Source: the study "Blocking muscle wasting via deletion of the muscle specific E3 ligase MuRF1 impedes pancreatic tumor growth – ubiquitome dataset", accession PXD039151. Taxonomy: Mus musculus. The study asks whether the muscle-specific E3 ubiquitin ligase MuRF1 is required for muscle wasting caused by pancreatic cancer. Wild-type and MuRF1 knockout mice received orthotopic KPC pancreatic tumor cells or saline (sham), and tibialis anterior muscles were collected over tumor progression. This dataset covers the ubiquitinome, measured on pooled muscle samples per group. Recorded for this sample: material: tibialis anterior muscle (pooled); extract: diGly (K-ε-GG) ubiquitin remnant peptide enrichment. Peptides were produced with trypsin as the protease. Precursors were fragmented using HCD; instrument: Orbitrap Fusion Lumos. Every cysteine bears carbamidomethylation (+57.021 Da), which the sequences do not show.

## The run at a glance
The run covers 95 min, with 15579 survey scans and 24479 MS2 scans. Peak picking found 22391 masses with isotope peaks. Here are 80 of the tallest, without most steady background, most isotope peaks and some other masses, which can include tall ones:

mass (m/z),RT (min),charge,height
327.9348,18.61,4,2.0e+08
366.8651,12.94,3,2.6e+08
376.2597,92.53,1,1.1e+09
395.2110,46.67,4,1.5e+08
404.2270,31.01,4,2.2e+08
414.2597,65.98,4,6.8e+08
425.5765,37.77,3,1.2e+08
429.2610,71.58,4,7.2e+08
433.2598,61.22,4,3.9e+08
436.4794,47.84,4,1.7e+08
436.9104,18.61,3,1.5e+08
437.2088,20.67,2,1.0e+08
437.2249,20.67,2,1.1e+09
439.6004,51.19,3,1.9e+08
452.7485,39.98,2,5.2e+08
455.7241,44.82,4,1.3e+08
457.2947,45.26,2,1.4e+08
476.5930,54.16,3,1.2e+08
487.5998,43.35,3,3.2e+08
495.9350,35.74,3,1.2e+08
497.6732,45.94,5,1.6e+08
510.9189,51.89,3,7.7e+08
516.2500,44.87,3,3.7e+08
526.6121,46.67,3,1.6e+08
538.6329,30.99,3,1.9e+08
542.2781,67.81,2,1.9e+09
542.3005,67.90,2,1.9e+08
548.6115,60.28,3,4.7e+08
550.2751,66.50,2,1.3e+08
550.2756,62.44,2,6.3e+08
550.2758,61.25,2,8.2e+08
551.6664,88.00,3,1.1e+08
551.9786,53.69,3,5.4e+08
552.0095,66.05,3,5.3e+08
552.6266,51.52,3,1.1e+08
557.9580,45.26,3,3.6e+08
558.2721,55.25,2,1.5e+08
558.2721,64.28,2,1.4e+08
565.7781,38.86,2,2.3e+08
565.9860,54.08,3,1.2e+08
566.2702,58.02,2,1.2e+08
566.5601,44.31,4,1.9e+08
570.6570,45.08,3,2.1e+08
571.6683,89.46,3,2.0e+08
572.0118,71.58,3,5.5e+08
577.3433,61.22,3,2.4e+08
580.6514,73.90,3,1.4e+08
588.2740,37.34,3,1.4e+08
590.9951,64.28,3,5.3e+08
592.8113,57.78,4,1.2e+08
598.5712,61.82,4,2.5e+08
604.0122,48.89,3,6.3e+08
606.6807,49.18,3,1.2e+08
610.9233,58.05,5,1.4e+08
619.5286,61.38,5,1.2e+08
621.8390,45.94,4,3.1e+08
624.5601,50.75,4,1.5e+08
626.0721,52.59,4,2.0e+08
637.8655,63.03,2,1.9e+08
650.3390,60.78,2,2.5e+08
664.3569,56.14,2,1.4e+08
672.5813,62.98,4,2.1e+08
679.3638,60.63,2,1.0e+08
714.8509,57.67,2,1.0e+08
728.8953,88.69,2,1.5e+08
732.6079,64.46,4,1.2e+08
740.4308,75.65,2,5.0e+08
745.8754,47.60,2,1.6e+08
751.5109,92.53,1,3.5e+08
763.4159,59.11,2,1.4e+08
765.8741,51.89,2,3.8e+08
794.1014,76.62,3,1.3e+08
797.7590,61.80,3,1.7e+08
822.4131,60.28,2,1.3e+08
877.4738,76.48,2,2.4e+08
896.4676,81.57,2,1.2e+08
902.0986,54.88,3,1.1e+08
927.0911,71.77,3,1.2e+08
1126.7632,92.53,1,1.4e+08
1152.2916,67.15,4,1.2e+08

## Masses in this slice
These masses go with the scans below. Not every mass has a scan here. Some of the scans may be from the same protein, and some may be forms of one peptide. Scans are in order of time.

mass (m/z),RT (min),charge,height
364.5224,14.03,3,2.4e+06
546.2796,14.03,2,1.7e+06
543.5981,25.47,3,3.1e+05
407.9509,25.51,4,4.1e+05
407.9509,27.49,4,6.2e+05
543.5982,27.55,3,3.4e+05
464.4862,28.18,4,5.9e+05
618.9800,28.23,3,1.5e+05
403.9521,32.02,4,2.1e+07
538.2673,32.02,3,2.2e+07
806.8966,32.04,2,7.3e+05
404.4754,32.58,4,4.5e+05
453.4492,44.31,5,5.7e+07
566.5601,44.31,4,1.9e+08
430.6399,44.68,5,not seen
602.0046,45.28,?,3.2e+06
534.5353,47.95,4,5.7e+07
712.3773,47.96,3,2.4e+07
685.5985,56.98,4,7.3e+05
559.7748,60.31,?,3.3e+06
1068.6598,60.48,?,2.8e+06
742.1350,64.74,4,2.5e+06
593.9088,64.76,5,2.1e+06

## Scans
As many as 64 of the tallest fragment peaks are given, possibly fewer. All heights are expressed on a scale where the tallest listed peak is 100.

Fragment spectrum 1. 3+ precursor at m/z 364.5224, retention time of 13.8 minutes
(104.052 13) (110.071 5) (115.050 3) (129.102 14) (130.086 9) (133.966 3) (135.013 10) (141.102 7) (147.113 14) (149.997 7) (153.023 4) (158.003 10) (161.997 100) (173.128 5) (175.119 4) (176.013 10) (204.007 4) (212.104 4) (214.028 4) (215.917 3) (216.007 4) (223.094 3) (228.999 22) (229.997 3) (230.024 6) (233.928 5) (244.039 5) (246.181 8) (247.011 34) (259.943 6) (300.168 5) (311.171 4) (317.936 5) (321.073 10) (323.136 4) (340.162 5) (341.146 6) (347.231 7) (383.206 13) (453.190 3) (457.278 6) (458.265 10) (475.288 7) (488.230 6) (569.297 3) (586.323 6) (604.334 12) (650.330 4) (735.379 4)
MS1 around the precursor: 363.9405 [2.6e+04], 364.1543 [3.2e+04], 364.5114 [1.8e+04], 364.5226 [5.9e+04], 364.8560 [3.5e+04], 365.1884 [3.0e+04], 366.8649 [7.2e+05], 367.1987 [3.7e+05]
Plausible peptides: {"K[GG]NMEQTVK": 0.99}
Protein: Myosin-4 (Myh4, Q5SX39) (or a close relative)
Interpreted peaks: imm. M at 104.052; y1-H2O at 129.102; y1-NH3 at 130.086; y1 at 147.113; y2 at 246.181; b2-NH3 at 340.162; y3 at 347.231; y4-H2O at 457.278; y4-NH3 at 458.265; y4 at 475.288; b3 at 488.230; y5-H2O at 586.323; y5 at 604.334; y6 at 735.379

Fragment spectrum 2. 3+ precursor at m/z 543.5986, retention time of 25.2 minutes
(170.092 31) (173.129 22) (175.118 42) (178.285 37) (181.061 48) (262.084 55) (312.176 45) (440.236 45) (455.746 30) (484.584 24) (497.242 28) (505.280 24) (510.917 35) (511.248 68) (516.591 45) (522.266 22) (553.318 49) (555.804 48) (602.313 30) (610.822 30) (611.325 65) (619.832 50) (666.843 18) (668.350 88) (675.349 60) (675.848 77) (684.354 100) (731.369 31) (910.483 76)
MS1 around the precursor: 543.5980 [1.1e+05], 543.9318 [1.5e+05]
Plausible peptides: {"NM[Oxidation]EQTVK[GG]DLQHR": 0.99}
Protein: Myosin-4 (Myh4, Q5SX39) (or a close relative)
Interpreted peaks: y1 at 175.118; b2 at 262.084; y2 at 312.176; y3 at 440.236; y6(2+) at 455.746; y7(2+) at 505.280; prec-CH4SO(3+) at 522.266; y4 at 553.318; y8(2+) at 555.804; y9-H2O(2+) at 610.822; y9-NH3(2+) at 611.325; y9(2+) at 619.832; y5 at 668.350; y10-H2O(2+) at 675.349; y10-H2O(2+) isotope at 675.848; y10(2+) at 684.354; y6 at 910.483

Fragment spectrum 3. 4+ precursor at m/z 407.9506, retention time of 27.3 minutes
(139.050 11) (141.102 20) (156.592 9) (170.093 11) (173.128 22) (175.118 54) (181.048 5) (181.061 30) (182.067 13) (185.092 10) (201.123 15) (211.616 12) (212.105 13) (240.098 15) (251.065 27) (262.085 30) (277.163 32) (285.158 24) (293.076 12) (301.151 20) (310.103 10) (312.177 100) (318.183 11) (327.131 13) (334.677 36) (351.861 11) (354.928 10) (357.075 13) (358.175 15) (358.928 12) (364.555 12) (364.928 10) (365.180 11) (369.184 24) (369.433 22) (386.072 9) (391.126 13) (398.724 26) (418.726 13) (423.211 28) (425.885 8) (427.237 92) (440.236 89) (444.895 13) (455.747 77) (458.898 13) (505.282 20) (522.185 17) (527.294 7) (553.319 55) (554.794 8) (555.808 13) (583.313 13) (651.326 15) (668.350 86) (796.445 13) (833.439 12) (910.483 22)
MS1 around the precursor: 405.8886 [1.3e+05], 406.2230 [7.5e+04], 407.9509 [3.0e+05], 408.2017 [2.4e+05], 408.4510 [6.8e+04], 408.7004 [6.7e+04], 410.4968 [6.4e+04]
The same neutral mass as scan 2, at another charge, but 2 min later. The peaks in common include scan 2's y2, y3, y4, y5, y6, y6(2+), y7(2+) and y8(2+).
Plausible peptides: {"NM[Oxidation]EQTVK[GG]DLQHR": 0.99}
Protein: Myosin-4 (Myh4, Q5SX39) (or a close relative)
Interpreted peaks: y2(2+) at 156.592; internal-TV-CO at 173.128; y1 at 175.118; internal-TV at 201.123; y3-NH3(2+) at 212.105; b2 at 262.085; y4(2+) at 277.163; y2 at 312.177; b3-CH4SO at 327.131; y5(2+) at 334.677; b3 at 391.126; y3-NH3 at 423.211; y3 at 440.236; y6(2+) at 455.747; y7(2+) at 505.282; y4 at 553.319; y8(2+) at 555.808; y5-NH3 at 651.326; y5 at 668.350; y6 at 910.483

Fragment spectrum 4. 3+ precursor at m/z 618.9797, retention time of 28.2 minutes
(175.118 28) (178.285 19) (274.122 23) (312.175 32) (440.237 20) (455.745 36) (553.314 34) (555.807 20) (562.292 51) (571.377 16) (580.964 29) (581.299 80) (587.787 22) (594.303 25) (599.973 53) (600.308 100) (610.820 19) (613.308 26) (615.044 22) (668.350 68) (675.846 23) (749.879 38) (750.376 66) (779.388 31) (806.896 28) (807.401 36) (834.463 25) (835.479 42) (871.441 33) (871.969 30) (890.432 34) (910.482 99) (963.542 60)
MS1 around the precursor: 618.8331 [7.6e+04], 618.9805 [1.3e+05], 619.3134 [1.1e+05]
Relative to scan 2, this peptide measures about 226.14 Da heavier. The peaks in common include that scan's y1, y2, y3, y4, y5, y6, y6(2+) and y8(2+).
Plausible peptides: {"K[GG]NMEQTVK[GG]DLQHR": 0.90}
Protein: Myosin-4 (Myh4, Q5SX39) (or a close relative)
Interpreted peaks: y1 at 175.118; y2 at 312.175; y3 at 440.237; y6(2+) at 455.745; y4 at 553.314; y8(2+) at 555.807; b8(2+) at 594.303; y9-H2O(2+) at 610.820; prec-NH3(3+) at 613.308; y5 at 668.350; y10-NH3(2+) at 675.846; y11(2+) at 749.879; y11(2+) isotope at 750.376; y12(2+) at 806.896; y12(2+) isotope at 807.401; y6 at 910.482

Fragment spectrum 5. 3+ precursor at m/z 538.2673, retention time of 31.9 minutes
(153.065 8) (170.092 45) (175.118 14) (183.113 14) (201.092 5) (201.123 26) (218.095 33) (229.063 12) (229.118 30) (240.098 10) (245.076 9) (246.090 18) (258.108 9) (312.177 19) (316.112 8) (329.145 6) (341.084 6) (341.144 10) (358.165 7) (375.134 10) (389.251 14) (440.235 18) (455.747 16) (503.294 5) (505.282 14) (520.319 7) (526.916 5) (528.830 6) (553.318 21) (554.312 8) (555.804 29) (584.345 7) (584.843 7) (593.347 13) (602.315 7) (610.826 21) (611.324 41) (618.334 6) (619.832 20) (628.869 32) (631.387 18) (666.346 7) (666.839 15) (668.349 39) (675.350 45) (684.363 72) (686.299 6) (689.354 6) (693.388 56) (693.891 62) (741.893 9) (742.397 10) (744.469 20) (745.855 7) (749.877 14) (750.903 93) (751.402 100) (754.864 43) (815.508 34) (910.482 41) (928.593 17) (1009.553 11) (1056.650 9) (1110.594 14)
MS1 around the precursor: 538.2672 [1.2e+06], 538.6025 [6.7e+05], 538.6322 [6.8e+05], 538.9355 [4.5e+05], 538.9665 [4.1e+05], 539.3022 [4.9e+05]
Compared with scan 3, this peptide measures about 15.99 Da lighter. Recurring here: that scan's y2, y3, y4, y5, y6, y6(2+), y7(2+) and y8(2+). Moved by the same mass: scan 3's b2 to 246.090, b3 to 375.134.
Plausible peptides: {"NMEQTVK[GG]DLQHR": 0.99}
Protein: Myosin-4 (Myh4, Q5SX39) (or a close relative)
Interpreted peaks: y1 at 175.118; a2 at 218.095; b2-NH3 at 229.063; b2 at 246.090; y2 at 312.177; b3 at 375.134; y3 at 440.235; y6(2+) at 455.747; y7(2+) at 505.282; y4 at 553.318; y8(2+) at 555.804; y9-H2O(2+) at 610.826; y9-NH3(2+) at 611.324; y9(2+) at 619.832; y5 at 668.349; y10-H2O(2+) at 675.350; y10(2+) at 684.363; y11(2+) at 749.877; y6 at 910.482; y7 at 1009.553; y8 at 1110.594

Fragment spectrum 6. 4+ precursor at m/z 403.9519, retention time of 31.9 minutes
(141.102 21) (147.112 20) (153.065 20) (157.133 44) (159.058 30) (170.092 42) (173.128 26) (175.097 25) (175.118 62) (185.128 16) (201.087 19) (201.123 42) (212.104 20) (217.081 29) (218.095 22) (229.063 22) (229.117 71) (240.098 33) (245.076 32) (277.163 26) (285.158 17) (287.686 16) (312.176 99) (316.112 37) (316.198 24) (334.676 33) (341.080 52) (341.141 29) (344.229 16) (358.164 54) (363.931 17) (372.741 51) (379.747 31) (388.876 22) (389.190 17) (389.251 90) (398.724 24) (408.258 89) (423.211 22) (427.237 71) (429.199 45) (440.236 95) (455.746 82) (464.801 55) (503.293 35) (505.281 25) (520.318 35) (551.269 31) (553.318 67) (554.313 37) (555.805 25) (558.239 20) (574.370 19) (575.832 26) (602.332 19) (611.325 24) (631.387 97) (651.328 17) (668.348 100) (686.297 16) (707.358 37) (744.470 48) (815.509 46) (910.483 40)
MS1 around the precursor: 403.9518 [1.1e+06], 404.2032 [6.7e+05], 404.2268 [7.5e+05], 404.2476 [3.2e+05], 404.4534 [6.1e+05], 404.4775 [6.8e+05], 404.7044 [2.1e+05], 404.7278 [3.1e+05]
Same neutral mass as scan 5, in a different charge state and at about the same time. Recurring here: scan 5's y2, y3, y4, y5, y6, y6(2+), y7(2+) and y8(2+).
Plausible peptides: {"NMEQTVK[GG]DLQHR": 0.99}
Protein: Myosin-4 (Myh4, Q5SX39) (or a close relative)
Interpreted peaks: y1 at 175.118; y3-NH3(2+) at 212.104; a2 at 218.095; b2-NH3 at 229.063; y4(2+) at 277.163; y2 at 312.176; y5(2+) at 334.676; y3-NH3 at 423.211; y3 at 440.236; y6(2+) at 455.746; y7(2+) at 505.281; y4 at 553.318; y8(2+) at 555.805; y9-NH3(2+) at 611.325; y5-NH3 at 651.328; y5 at 668.348; y6 at 910.483

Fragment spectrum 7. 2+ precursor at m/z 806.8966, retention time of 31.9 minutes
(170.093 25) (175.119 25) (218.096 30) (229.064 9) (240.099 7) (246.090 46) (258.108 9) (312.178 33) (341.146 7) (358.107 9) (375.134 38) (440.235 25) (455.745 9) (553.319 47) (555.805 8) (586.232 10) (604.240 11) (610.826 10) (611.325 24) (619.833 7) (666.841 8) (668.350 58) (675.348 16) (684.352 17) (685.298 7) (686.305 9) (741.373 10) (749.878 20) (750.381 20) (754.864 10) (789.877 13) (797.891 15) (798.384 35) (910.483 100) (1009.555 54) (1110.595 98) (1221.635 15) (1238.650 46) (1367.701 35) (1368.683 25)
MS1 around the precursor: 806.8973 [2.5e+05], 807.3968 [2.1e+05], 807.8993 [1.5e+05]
The same neutral mass as scan 6, at another charge and at about the same time. Shared peaks include scan 6's y1, y2, y3, y4, y5, y6, y6(2+) and y8(2+).
Plausible peptides: {"NMEQTVK[GG]DLQHR": 0.99}
Protein: Myosin-4 (Myh4, Q5SX39) (or a close relative)
Interpreted peaks: y1 at 175.119; a2 at 218.096; b2-NH3 at 229.064; internal-EQ-H2O at 240.099; b2 at 246.090; internal-EQ at 258.108; y2 at 312.178; b3-NH3 at 358.107; b3 at 375.134; y3 at 440.235; y6(2+) at 455.745; y4 at 553.319; y8(2+) at 555.805; b5-H2O at 586.232; b5 at 604.240; y9-H2O(2+) at 610.826; y9-NH3(2+) at 611.325; y9(2+) at 619.833; y5 at 668.350; y10-H2O(2+) at 675.348; y10(2+) at 684.352; b6-H2O at 685.298; y11(2+) at 749.878; y11(2+) isotope at 750.381; prec-H2O(2+) at 797.891; prec-NH3(2+) at 798.384; y6 at 910.483; y7 at 1009.555; y8 at 1110.595; y9-NH3 at 1221.635; y9 at 1238.650; y10 at 1367.701

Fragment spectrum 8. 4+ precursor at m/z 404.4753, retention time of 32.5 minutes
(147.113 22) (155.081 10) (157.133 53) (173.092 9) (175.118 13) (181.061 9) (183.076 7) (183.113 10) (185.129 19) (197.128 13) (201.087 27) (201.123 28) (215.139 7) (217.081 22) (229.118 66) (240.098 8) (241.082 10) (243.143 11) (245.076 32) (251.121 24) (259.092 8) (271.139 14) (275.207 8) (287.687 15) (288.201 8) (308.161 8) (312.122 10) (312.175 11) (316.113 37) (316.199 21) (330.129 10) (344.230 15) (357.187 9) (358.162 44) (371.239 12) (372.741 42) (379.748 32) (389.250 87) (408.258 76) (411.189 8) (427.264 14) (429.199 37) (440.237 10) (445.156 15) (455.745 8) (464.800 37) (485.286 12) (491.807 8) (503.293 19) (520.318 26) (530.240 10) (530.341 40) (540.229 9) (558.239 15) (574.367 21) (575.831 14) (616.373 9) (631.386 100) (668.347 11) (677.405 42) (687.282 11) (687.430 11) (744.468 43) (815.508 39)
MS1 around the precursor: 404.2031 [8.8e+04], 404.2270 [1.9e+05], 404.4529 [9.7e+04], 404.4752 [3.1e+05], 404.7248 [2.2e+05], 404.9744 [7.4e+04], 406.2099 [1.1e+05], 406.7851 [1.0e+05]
Plausible peptides: {"LDEAEQLALK[GG]GGKK picked at isotope +1": 0.30, "LDEAEQIALK[GG]GGKK picked at isotope +1": 0.30, "LDEAEQLALKGGK[GG]K picked at isotope +1": 0.25, "LDEAEQ[Deamidated]LALK[GG]GGKK": 0.05}
Protein: Myosin-4 (Myh4, Q5SX39) (or a close relative)
Interpreted peaks (best match): y1 at 147.113; internal-LA-CO at 157.133; internal-EA-CO at 173.092; internal-EA-H2O at 183.076; internal-LA at 185.129; internal-EA at 201.087; a2 at 201.123; internal-DE-CO at 217.081; b2 at 229.118; internal-GGK at 243.143; internal-DE at 245.076; y2 at 275.207; internal-DEA at 316.113; y5(2+) at 316.199; internal-EAE at 330.129; internal-K[GG]GG at 357.187; b3 at 358.162; y4-H2O at 371.239; y6(2+) at 372.741; y4 at 389.250; y7(2+) at 408.258; b4-H2O at 411.189; internal-ALK[GG] at 427.264; b4 at 429.199; internal-DEAE at 445.156; y8(2+) at 464.800; internal-K[GG]GGK at 485.286; y9-NH3(2+) at 520.318; b5-H2O at 540.229; b5 at 558.239; y5 at 631.386; y6 at 744.468; y7 at 815.508

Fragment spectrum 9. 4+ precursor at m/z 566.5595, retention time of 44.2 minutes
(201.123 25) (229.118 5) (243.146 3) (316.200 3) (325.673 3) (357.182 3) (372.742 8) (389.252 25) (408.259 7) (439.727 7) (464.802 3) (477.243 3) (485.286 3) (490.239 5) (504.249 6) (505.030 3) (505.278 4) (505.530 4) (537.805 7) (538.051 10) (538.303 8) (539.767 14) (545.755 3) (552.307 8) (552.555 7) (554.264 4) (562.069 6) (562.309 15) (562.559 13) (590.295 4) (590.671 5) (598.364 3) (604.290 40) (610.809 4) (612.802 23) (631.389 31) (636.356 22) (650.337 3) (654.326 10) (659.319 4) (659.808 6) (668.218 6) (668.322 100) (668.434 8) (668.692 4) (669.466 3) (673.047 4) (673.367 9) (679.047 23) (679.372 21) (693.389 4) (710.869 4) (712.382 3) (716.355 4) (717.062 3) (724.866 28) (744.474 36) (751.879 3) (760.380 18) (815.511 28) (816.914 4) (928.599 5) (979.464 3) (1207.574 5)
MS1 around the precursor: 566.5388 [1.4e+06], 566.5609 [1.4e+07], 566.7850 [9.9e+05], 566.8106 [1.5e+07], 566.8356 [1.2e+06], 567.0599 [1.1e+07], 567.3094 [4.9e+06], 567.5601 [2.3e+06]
Plausible peptides: {"DLQHRLDEAEQLALK[GG]GGKK": 0.45, "DLQHRLDEAEQIALK[GG]GGKK": 0.45, "DLQHRLDEAEQLALKGGK[GG]K": 0.10}
Protein: Myosin-4 (Myh4, Q5SX39) (or a close relative)
Interpreted peaks (best match): a2 at 201.123; b2 at 229.118; internal-GGK at 243.146; y5(2+) at 316.200; b5(2+) at 325.673; b3 at 357.182; y6(2+) at 372.742; y4 at 389.252; y7(2+) at 408.259; b7(2+) at 439.727; y8(2+) at 464.802; internal-K[GG]GGK at 485.286; b8(2+) at 504.249; y18(4+) at 537.805; y18(4+) isotope at 538.051; y18(4+) 2nd isotope at 538.303; b9(2+) at 539.767; prec-NH3(4+) at 562.309; prec-NH3(4+) isotope at 562.559; y15(3+) at 590.671; b10(2+) at 604.290; y5 at 631.389; y16(3+) at 636.356; b5 at 650.337; b11-H2O(2+) at 659.319; b11-NH3(2+) at 659.808; b11(2+) at 668.322; y17(3+) at 679.047; y12(2+) at 693.389; b12-NH3(2+) at 716.355; b12(2+) at 724.866; y6 at 744.474; b13(2+) at 760.380; y7 at 815.511; b14(2+) at 816.914; y8 at 928.599; b10 at 1207.574

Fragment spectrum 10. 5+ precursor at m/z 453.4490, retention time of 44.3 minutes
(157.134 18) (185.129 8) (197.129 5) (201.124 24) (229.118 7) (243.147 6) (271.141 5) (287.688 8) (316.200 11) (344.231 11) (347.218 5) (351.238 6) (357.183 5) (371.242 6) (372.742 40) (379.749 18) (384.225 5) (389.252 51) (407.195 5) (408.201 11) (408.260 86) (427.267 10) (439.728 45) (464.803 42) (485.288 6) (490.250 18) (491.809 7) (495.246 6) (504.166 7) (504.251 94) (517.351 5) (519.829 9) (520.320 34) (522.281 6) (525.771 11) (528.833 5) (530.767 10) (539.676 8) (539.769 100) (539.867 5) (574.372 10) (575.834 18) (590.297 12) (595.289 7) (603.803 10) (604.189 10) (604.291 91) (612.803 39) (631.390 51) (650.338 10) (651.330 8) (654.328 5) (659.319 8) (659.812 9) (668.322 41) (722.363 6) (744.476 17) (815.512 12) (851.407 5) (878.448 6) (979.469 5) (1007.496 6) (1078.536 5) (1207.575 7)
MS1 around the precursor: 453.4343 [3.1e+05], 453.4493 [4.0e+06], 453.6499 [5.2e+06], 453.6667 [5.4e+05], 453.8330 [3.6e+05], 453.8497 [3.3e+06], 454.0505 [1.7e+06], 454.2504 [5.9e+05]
Plausible peptides: {"DLQHRLDEAEQLALK[GG]GGKK": 0.50, "DLQHRLDEAEQIALK[GG]GGKK": 0.50}
The I/L forms fit the peaks equally well.
Protein: Myosin-4 (Myh4, Q5SX39) (or a close relative)
Interpreted peaks (best match): internal-LA-CO at 157.134; internal-LA at 185.129; a2 at 201.124; b2 at 229.118; internal-GGK at 243.147; y5(2+) at 316.200; y4-H2O at 371.242; y6(2+) at 372.742; y4 at 389.252; y7(2+) at 408.260; internal-ALK[GG] at 427.267; b7(2+) at 439.728; y8(2+) at 464.803; internal-K[GG]GGK at 485.288; b8-H2O(2+) at 495.246; b8(2+) at 504.251; y9-NH3(2+) at 520.320; internal-HRLD at 522.281; y9(2+) at 528.833; b9-H2O(2+) at 530.767; b9(2+) at 539.769; b10-H2O(2+) at 595.289; b10(2+) at 604.291; y5 at 631.390; b5 at 650.338; b11-H2O(2+) at 659.319; b11-NH3(2+) at 659.812; b11(2+) at 668.322; y6 at 744.476; y7 at 815.512; b7 at 878.448; b8 at 1007.496; b9 at 1078.536; b10 at 1207.575

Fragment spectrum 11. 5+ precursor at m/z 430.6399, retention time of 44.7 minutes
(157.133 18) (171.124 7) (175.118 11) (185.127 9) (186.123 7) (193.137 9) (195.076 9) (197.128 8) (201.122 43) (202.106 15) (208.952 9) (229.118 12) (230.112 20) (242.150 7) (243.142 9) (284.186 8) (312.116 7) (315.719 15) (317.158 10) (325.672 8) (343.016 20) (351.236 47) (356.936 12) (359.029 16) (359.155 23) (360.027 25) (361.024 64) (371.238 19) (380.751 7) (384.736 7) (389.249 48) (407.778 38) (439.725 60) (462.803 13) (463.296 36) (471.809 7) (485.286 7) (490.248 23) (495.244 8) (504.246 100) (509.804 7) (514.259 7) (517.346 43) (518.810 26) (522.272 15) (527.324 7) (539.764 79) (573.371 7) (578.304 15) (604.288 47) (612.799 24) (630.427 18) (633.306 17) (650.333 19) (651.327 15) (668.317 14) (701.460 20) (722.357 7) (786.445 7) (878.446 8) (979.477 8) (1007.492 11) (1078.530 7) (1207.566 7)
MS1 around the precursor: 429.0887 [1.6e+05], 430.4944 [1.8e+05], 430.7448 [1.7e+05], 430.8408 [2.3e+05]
Plausible peptides: {"DLQHRLDEAEQLALKGGKK": 0.50, "DLQHRLDEAEQIALKGGKK": 0.50}
The I/L forms fit the peaks equally well.
Protein: Myosin-4 (Myh4, Q5SX39) (or a close relative)
Interpreted peaks (best match): internal-LA-CO at 157.133; internal-LA at 185.127; internal-KG at 186.123; a2 at 201.122; b2 at 229.118; internal-LQ at 242.150; internal-KGG at 243.142; y6(2+) at 315.719; b5-NH3(2+) at 317.158; b5(2+) at 325.672; y7(2+) at 351.236; y4-H2O at 371.238; y4 at 389.249; y8(2+) at 407.778; b7(2+) at 439.725; y9-NH3(2+) at 463.296; y9(2+) at 471.809; b8-H2O(2+) at 495.244; b8(2+) at 504.246; internal-RLDE at 514.259; y5 at 517.346; y10-H2O(2+) at 527.324; b9(2+) at 539.764; b10(2+) at 604.288; y6 at 630.427; b5-NH3 at 633.306; b5 at 650.333; b11(2+) at 668.317; y7 at 701.460; b7 at 878.446; b8 at 1007.492; b9 at 1078.530; b10 at 1207.566

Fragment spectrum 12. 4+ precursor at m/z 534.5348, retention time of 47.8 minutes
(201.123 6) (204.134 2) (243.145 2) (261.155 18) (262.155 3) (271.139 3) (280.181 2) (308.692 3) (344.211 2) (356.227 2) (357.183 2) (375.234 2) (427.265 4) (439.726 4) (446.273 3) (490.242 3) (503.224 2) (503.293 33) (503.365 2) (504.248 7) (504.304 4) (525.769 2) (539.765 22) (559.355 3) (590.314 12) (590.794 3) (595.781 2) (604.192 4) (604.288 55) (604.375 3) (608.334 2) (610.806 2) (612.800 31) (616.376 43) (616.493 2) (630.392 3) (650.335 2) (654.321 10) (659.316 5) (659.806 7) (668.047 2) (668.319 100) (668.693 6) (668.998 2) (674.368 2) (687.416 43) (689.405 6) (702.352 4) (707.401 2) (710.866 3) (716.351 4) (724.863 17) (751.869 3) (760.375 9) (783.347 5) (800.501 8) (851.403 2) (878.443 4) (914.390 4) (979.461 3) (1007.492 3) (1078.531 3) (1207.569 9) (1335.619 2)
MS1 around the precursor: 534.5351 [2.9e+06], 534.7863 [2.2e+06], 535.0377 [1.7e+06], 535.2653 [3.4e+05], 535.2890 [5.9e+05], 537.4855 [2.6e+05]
Plausible peptides: {"DLQHRLDEAEQLALK[GG]GGK": 0.50, "DLQHRLDEAEQIALK[GG]GGK": 0.50}
The I/L forms fit the peaks equally well.
Protein: Myosin-4 (Myh4, Q5SX39) (or a close relative)
Interpreted peaks (best match): a2 at 201.123; y2 at 204.134; y3-H2O at 243.145; y3 at 261.155; y5(2+) at 308.692; y6(2+) at 344.211; internal-LK[GG] at 356.227; b3 at 357.183; internal-ALK[GG] at 427.265; b7(2+) at 439.726; y4 at 503.293; b8(2+) at 504.248; b9(2+) at 539.765; b10-NH3(2+) at 595.781; b10(2+) at 604.288; y5 at 616.376; b5 at 650.335; b11-H2O(2+) at 659.316; b11-NH3(2+) at 659.806; b11(2+) at 668.319; y6 at 687.416; b12-NH3(2+) at 716.351; b12(2+) at 724.863; b13-NH3(2+) at 751.869; b13(2+) at 760.375; y7 at 800.501; b7 at 878.443; b8 at 1007.492; b9 at 1078.531; b10 at 1207.569; b11 at 1335.619

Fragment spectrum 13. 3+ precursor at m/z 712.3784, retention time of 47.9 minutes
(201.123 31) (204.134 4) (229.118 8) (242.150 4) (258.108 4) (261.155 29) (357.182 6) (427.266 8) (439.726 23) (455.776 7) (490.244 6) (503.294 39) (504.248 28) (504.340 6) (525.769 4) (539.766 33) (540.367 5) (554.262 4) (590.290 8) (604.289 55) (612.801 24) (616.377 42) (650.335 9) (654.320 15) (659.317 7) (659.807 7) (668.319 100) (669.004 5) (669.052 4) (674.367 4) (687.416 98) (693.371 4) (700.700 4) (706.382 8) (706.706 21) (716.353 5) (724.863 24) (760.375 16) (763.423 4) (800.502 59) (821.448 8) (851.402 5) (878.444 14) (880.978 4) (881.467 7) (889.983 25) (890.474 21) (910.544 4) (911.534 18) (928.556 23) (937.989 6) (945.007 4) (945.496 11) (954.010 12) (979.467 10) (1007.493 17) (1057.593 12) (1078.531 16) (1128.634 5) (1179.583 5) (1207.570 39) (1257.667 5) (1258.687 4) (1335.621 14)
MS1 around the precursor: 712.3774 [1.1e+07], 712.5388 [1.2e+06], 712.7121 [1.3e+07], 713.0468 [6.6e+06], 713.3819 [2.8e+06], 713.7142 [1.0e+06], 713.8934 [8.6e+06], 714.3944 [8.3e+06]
Plausible peptides: {"DLQHRLDEAEQLALK[GG]GGK": 0.50, "DLQHRLDEAEQIALK[GG]GGK": 0.50}
The I/L forms fit the peaks equally well.
Protein: Myosin-4 (Myh4, Q5SX39) (or a close relative)
Interpreted peaks (best match): a2 at 201.123; y2 at 204.134; b2 at 229.118; internal-LQ at 242.150; internal-EQ at 258.108; y3 at 261.155; b3 at 357.182; internal-ALK[GG] at 427.266; b7(2+) at 439.726; y4 at 503.294; b8(2+) at 504.248; b9(2+) at 539.766; b10(2+) at 604.289; y5 at 616.377; b5 at 650.335; b11-H2O(2+) at 659.317; b11-NH3(2+) at 659.807; b11(2+) at 668.319; y6 at 687.416; prec-H2O(3+) at 706.382; prec-NH3(3+) at 706.706; b12-NH3(2+) at 716.353; b12(2+) at 724.863; b13(2+) at 760.375; b6 at 763.423; y7 at 800.502; y14(2+) at 821.448; b7 at 878.444; y15-H2O(2+) at 880.978; y15-NH3(2+) at 881.467; y15(2+) at 889.983; y8-NH3 at 911.534; y8 at 928.556; b15(2+) at 937.989; y16-H2O(2+) at 945.007; y16-NH3(2+) at 945.496; y16(2+) at 954.010; b8 at 1007.493; y9 at 1057.593; b9 at 1078.531; y10 at 1128.634; b10 at 1207.570; y11 at 1257.667; b11 at 1335.621

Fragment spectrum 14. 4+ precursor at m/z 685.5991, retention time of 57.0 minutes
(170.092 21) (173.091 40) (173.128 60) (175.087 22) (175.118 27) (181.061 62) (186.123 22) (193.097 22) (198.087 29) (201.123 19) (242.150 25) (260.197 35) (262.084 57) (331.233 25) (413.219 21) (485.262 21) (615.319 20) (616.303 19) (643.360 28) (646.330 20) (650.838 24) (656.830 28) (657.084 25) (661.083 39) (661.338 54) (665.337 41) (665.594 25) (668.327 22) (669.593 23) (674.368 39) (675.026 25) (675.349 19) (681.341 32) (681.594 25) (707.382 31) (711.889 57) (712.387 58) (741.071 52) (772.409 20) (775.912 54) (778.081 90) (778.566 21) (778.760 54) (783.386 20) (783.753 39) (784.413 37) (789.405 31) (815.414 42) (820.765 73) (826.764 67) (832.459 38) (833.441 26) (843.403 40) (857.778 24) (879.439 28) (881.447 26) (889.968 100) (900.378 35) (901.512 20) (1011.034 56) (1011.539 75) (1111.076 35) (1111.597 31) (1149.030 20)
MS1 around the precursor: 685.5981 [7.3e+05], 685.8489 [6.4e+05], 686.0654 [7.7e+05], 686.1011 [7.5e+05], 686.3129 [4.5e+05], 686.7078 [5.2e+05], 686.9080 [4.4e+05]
Compared with scan 3, the neutral mass is about 1110.59 Da heavier. Recurring here: that scan's b2. Moved by the same mass, divided by the ion's charge: scan 3's y2(2+) to 711.889 (y12(2+) here), y4(2+) to 832.459 (y14(2+) here), y5(2+) to 889.968 (y15(2+) here), y6(2+) to 1011.034 (y16(2+) here).
Plausible peptides: {"NM[Oxidation]EQTVK[GG]DLQHRLDEAEQLALK": 0.99}
Protein: Myosin-4 (Myh4, Q5SX39) (or a close relative)
Interpreted peaks: b2-CH4SO at 198.087; y2 at 260.197; b2 at 262.084; y3 at 331.233; y11(2+) at 643.360; y21(4+) at 657.084; prec-CH4SO(4+) at 669.593; y16(3+) at 674.368; prec-NH3(4+) at 681.341; prec-NH3(4+) isotope at 681.594; y17(3+) at 707.382; y12(2+) at 711.889; y12(2+) isotope at 712.387; y18(3+) at 741.071; y13(2+) at 775.912; y19(3+) at 783.753; y20(3+) at 826.764; y14(2+) at 832.459; y15-NH3(2+) at 881.447; y15(2+) at 889.968; y8 at 901.512; y16(2+) at 1011.034; y16(2+) isotope at 1011.539; y10-H2O at 1111.597

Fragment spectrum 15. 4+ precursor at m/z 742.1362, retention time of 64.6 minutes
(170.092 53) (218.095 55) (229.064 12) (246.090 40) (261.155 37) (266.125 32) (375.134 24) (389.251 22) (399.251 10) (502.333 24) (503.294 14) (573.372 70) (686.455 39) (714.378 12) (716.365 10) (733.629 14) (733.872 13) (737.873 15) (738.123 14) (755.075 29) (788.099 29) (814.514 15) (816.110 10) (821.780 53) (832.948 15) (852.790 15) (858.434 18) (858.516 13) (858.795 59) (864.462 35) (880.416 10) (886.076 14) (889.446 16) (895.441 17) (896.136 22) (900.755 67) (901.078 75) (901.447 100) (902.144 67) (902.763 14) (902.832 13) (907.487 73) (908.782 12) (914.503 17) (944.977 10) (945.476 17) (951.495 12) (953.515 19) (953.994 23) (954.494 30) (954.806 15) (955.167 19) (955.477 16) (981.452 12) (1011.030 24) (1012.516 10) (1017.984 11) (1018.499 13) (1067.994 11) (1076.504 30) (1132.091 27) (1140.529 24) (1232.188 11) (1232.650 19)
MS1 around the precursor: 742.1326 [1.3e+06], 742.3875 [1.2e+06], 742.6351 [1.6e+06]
Plausible peptides: {"NMEQTVK[GG]DLQHRLDEAEQLALKGGK": 0.99}
Protein: Myosin-4 (Myh4, Q5SX39) (or a close relative)
Interpreted peaks: a2 at 218.095; b2-NH3 at 229.064; b2 at 246.090; y3 at 261.155; internal-QH at 266.125; b3 at 375.134; y4 at 389.251; y8-NH3(2+) at 399.251; y5 at 502.333; y6 at 573.372; y7 at 686.455; prec-NH3(4+) at 737.873; prec-NH3(4+) isotope at 738.123; y19(3+) at 755.075; y20(3+) at 788.099; y8 at 814.514; y21(3+) at 821.780; y15(2+) at 832.948; y22(3+) at 864.462; y23(3+) at 907.487; y17(2+) at 953.515; y18(2+) at 1011.030; b17-NH3(2+) at 1067.994; b17(2+) at 1076.504; b18(2+) at 1140.529

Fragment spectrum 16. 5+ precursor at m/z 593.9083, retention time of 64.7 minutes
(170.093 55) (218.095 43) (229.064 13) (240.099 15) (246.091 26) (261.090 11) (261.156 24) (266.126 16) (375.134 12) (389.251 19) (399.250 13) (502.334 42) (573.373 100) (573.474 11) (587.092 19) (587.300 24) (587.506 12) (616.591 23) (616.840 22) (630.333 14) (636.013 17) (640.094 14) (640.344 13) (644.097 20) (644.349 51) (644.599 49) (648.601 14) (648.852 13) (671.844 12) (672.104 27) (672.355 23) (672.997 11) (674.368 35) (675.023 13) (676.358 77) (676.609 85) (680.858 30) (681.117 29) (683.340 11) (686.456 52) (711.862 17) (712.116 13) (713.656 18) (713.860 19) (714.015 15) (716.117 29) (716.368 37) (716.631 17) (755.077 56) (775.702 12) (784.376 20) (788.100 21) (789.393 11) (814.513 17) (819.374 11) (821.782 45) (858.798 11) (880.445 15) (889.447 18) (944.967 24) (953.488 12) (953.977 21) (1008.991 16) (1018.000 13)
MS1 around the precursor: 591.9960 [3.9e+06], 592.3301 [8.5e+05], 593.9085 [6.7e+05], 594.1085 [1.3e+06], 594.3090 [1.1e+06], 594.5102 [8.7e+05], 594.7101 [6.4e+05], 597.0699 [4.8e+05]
Same neutral mass as scan 15, in a different charge state and at about the same time. Recurring here: that scan's y4, y5, y6, y7, y8, y19(3+), y20(3+) and y21(3+).
Plausible peptides: {"NMEQTVK[GG]DLQHRLDEAEQLALKGGK": 0.99}
Protein: Myosin-4 (Myh4, Q5SX39) (or a close relative)
Interpreted peaks: a2 at 218.095; b2-NH3 at 229.064; b2 at 246.091; y3 at 261.156; b3 at 375.134; y4 at 389.251; y8-NH3(2+) at 399.250; y5 at 502.334; y6 at 573.373; y18(3+) at 674.368; y7 at 686.456; y19(3+) at 755.077; y20(3+) at 788.100; y8 at 814.513; y21(3+) at 821.782

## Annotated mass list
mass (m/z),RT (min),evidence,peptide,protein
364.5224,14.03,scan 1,K[GG]NMEQTVK,Myh4 (or a close relative)
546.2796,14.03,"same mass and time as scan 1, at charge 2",K[GG]NMEQTVK,Myh4 (or a close relative)
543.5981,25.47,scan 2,NM[Oxidation]EQTVK[GG]DLQHR,Myh4 (or a close relative)
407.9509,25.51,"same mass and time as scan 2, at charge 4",NM[Oxidation]EQTVK[GG]DLQHR,Myh4 (or a close relative)
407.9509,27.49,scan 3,NM[Oxidation]EQTVK[GG]DLQHR,Myh4 (or a close relative)
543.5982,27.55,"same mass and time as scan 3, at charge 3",NM[Oxidation]EQTVK[GG]DLQHR,Myh4 (or a close relative)
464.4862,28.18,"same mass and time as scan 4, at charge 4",K[GG]NMEQTVK[GG]DLQHR,Myh4 (or a close relative)
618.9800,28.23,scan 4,K[GG]NMEQTVK[GG]DLQHR,Myh4 (or a close relative)
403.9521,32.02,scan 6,NMEQTVK[GG]DLQHR,Myh4 (or a close relative)
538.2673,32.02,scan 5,NMEQTVK[GG]DLQHR,Myh4 (or a close relative)
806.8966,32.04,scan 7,NMEQTVK[GG]DLQHR,Myh4 (or a close relative)
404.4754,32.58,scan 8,LDEAEQLALK[GG]GGKK picked at isotope +1 (modification uncertain),Myh4 (or a close relative)
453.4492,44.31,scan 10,DLQHRLDEAEQLALK[GG]GGKK (I or L uncertain),Myh4 (or a close relative)
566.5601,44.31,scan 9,DLQHRLDEAEQLALK[GG]GGKK (site uncertain),Myh4 (or a close relative)
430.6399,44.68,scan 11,DLQHRLDEAEQLALKGGKK (I or L uncertain),Myh4 (or a close relative)
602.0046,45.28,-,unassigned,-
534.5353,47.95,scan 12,DLQHRLDEAEQLALK[GG]GGK (I or L uncertain),Myh4 (or a close relative)
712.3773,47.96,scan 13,DLQHRLDEAEQLALK[GG]GGK (I or L uncertain),Myh4 (or a close relative)
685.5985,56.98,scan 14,NM[Oxidation]EQTVK[GG]DLQHRLDEAEQLALK,Myh4 (or a close relative)
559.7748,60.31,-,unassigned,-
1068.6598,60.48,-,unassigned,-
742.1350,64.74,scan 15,NMEQTVK[GG]DLQHRLDEAEQLALKGGK,Myh4 (or a close relative)
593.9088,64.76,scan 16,NMEQTVK[GG]DLQHRLDEAEQLALKGGK,Myh4 (or a close relative)

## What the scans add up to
- Scans 1, 2, 3, 4, 5, 6, 7, 8, 9, 10, 11, 12, 13, 14, 15 and 16: 8 peptides of Myosin-4 (Myh4, Q5SX39). These scans cover residues 1788-1814 of its 1939 residues. Each could also come from a close relative.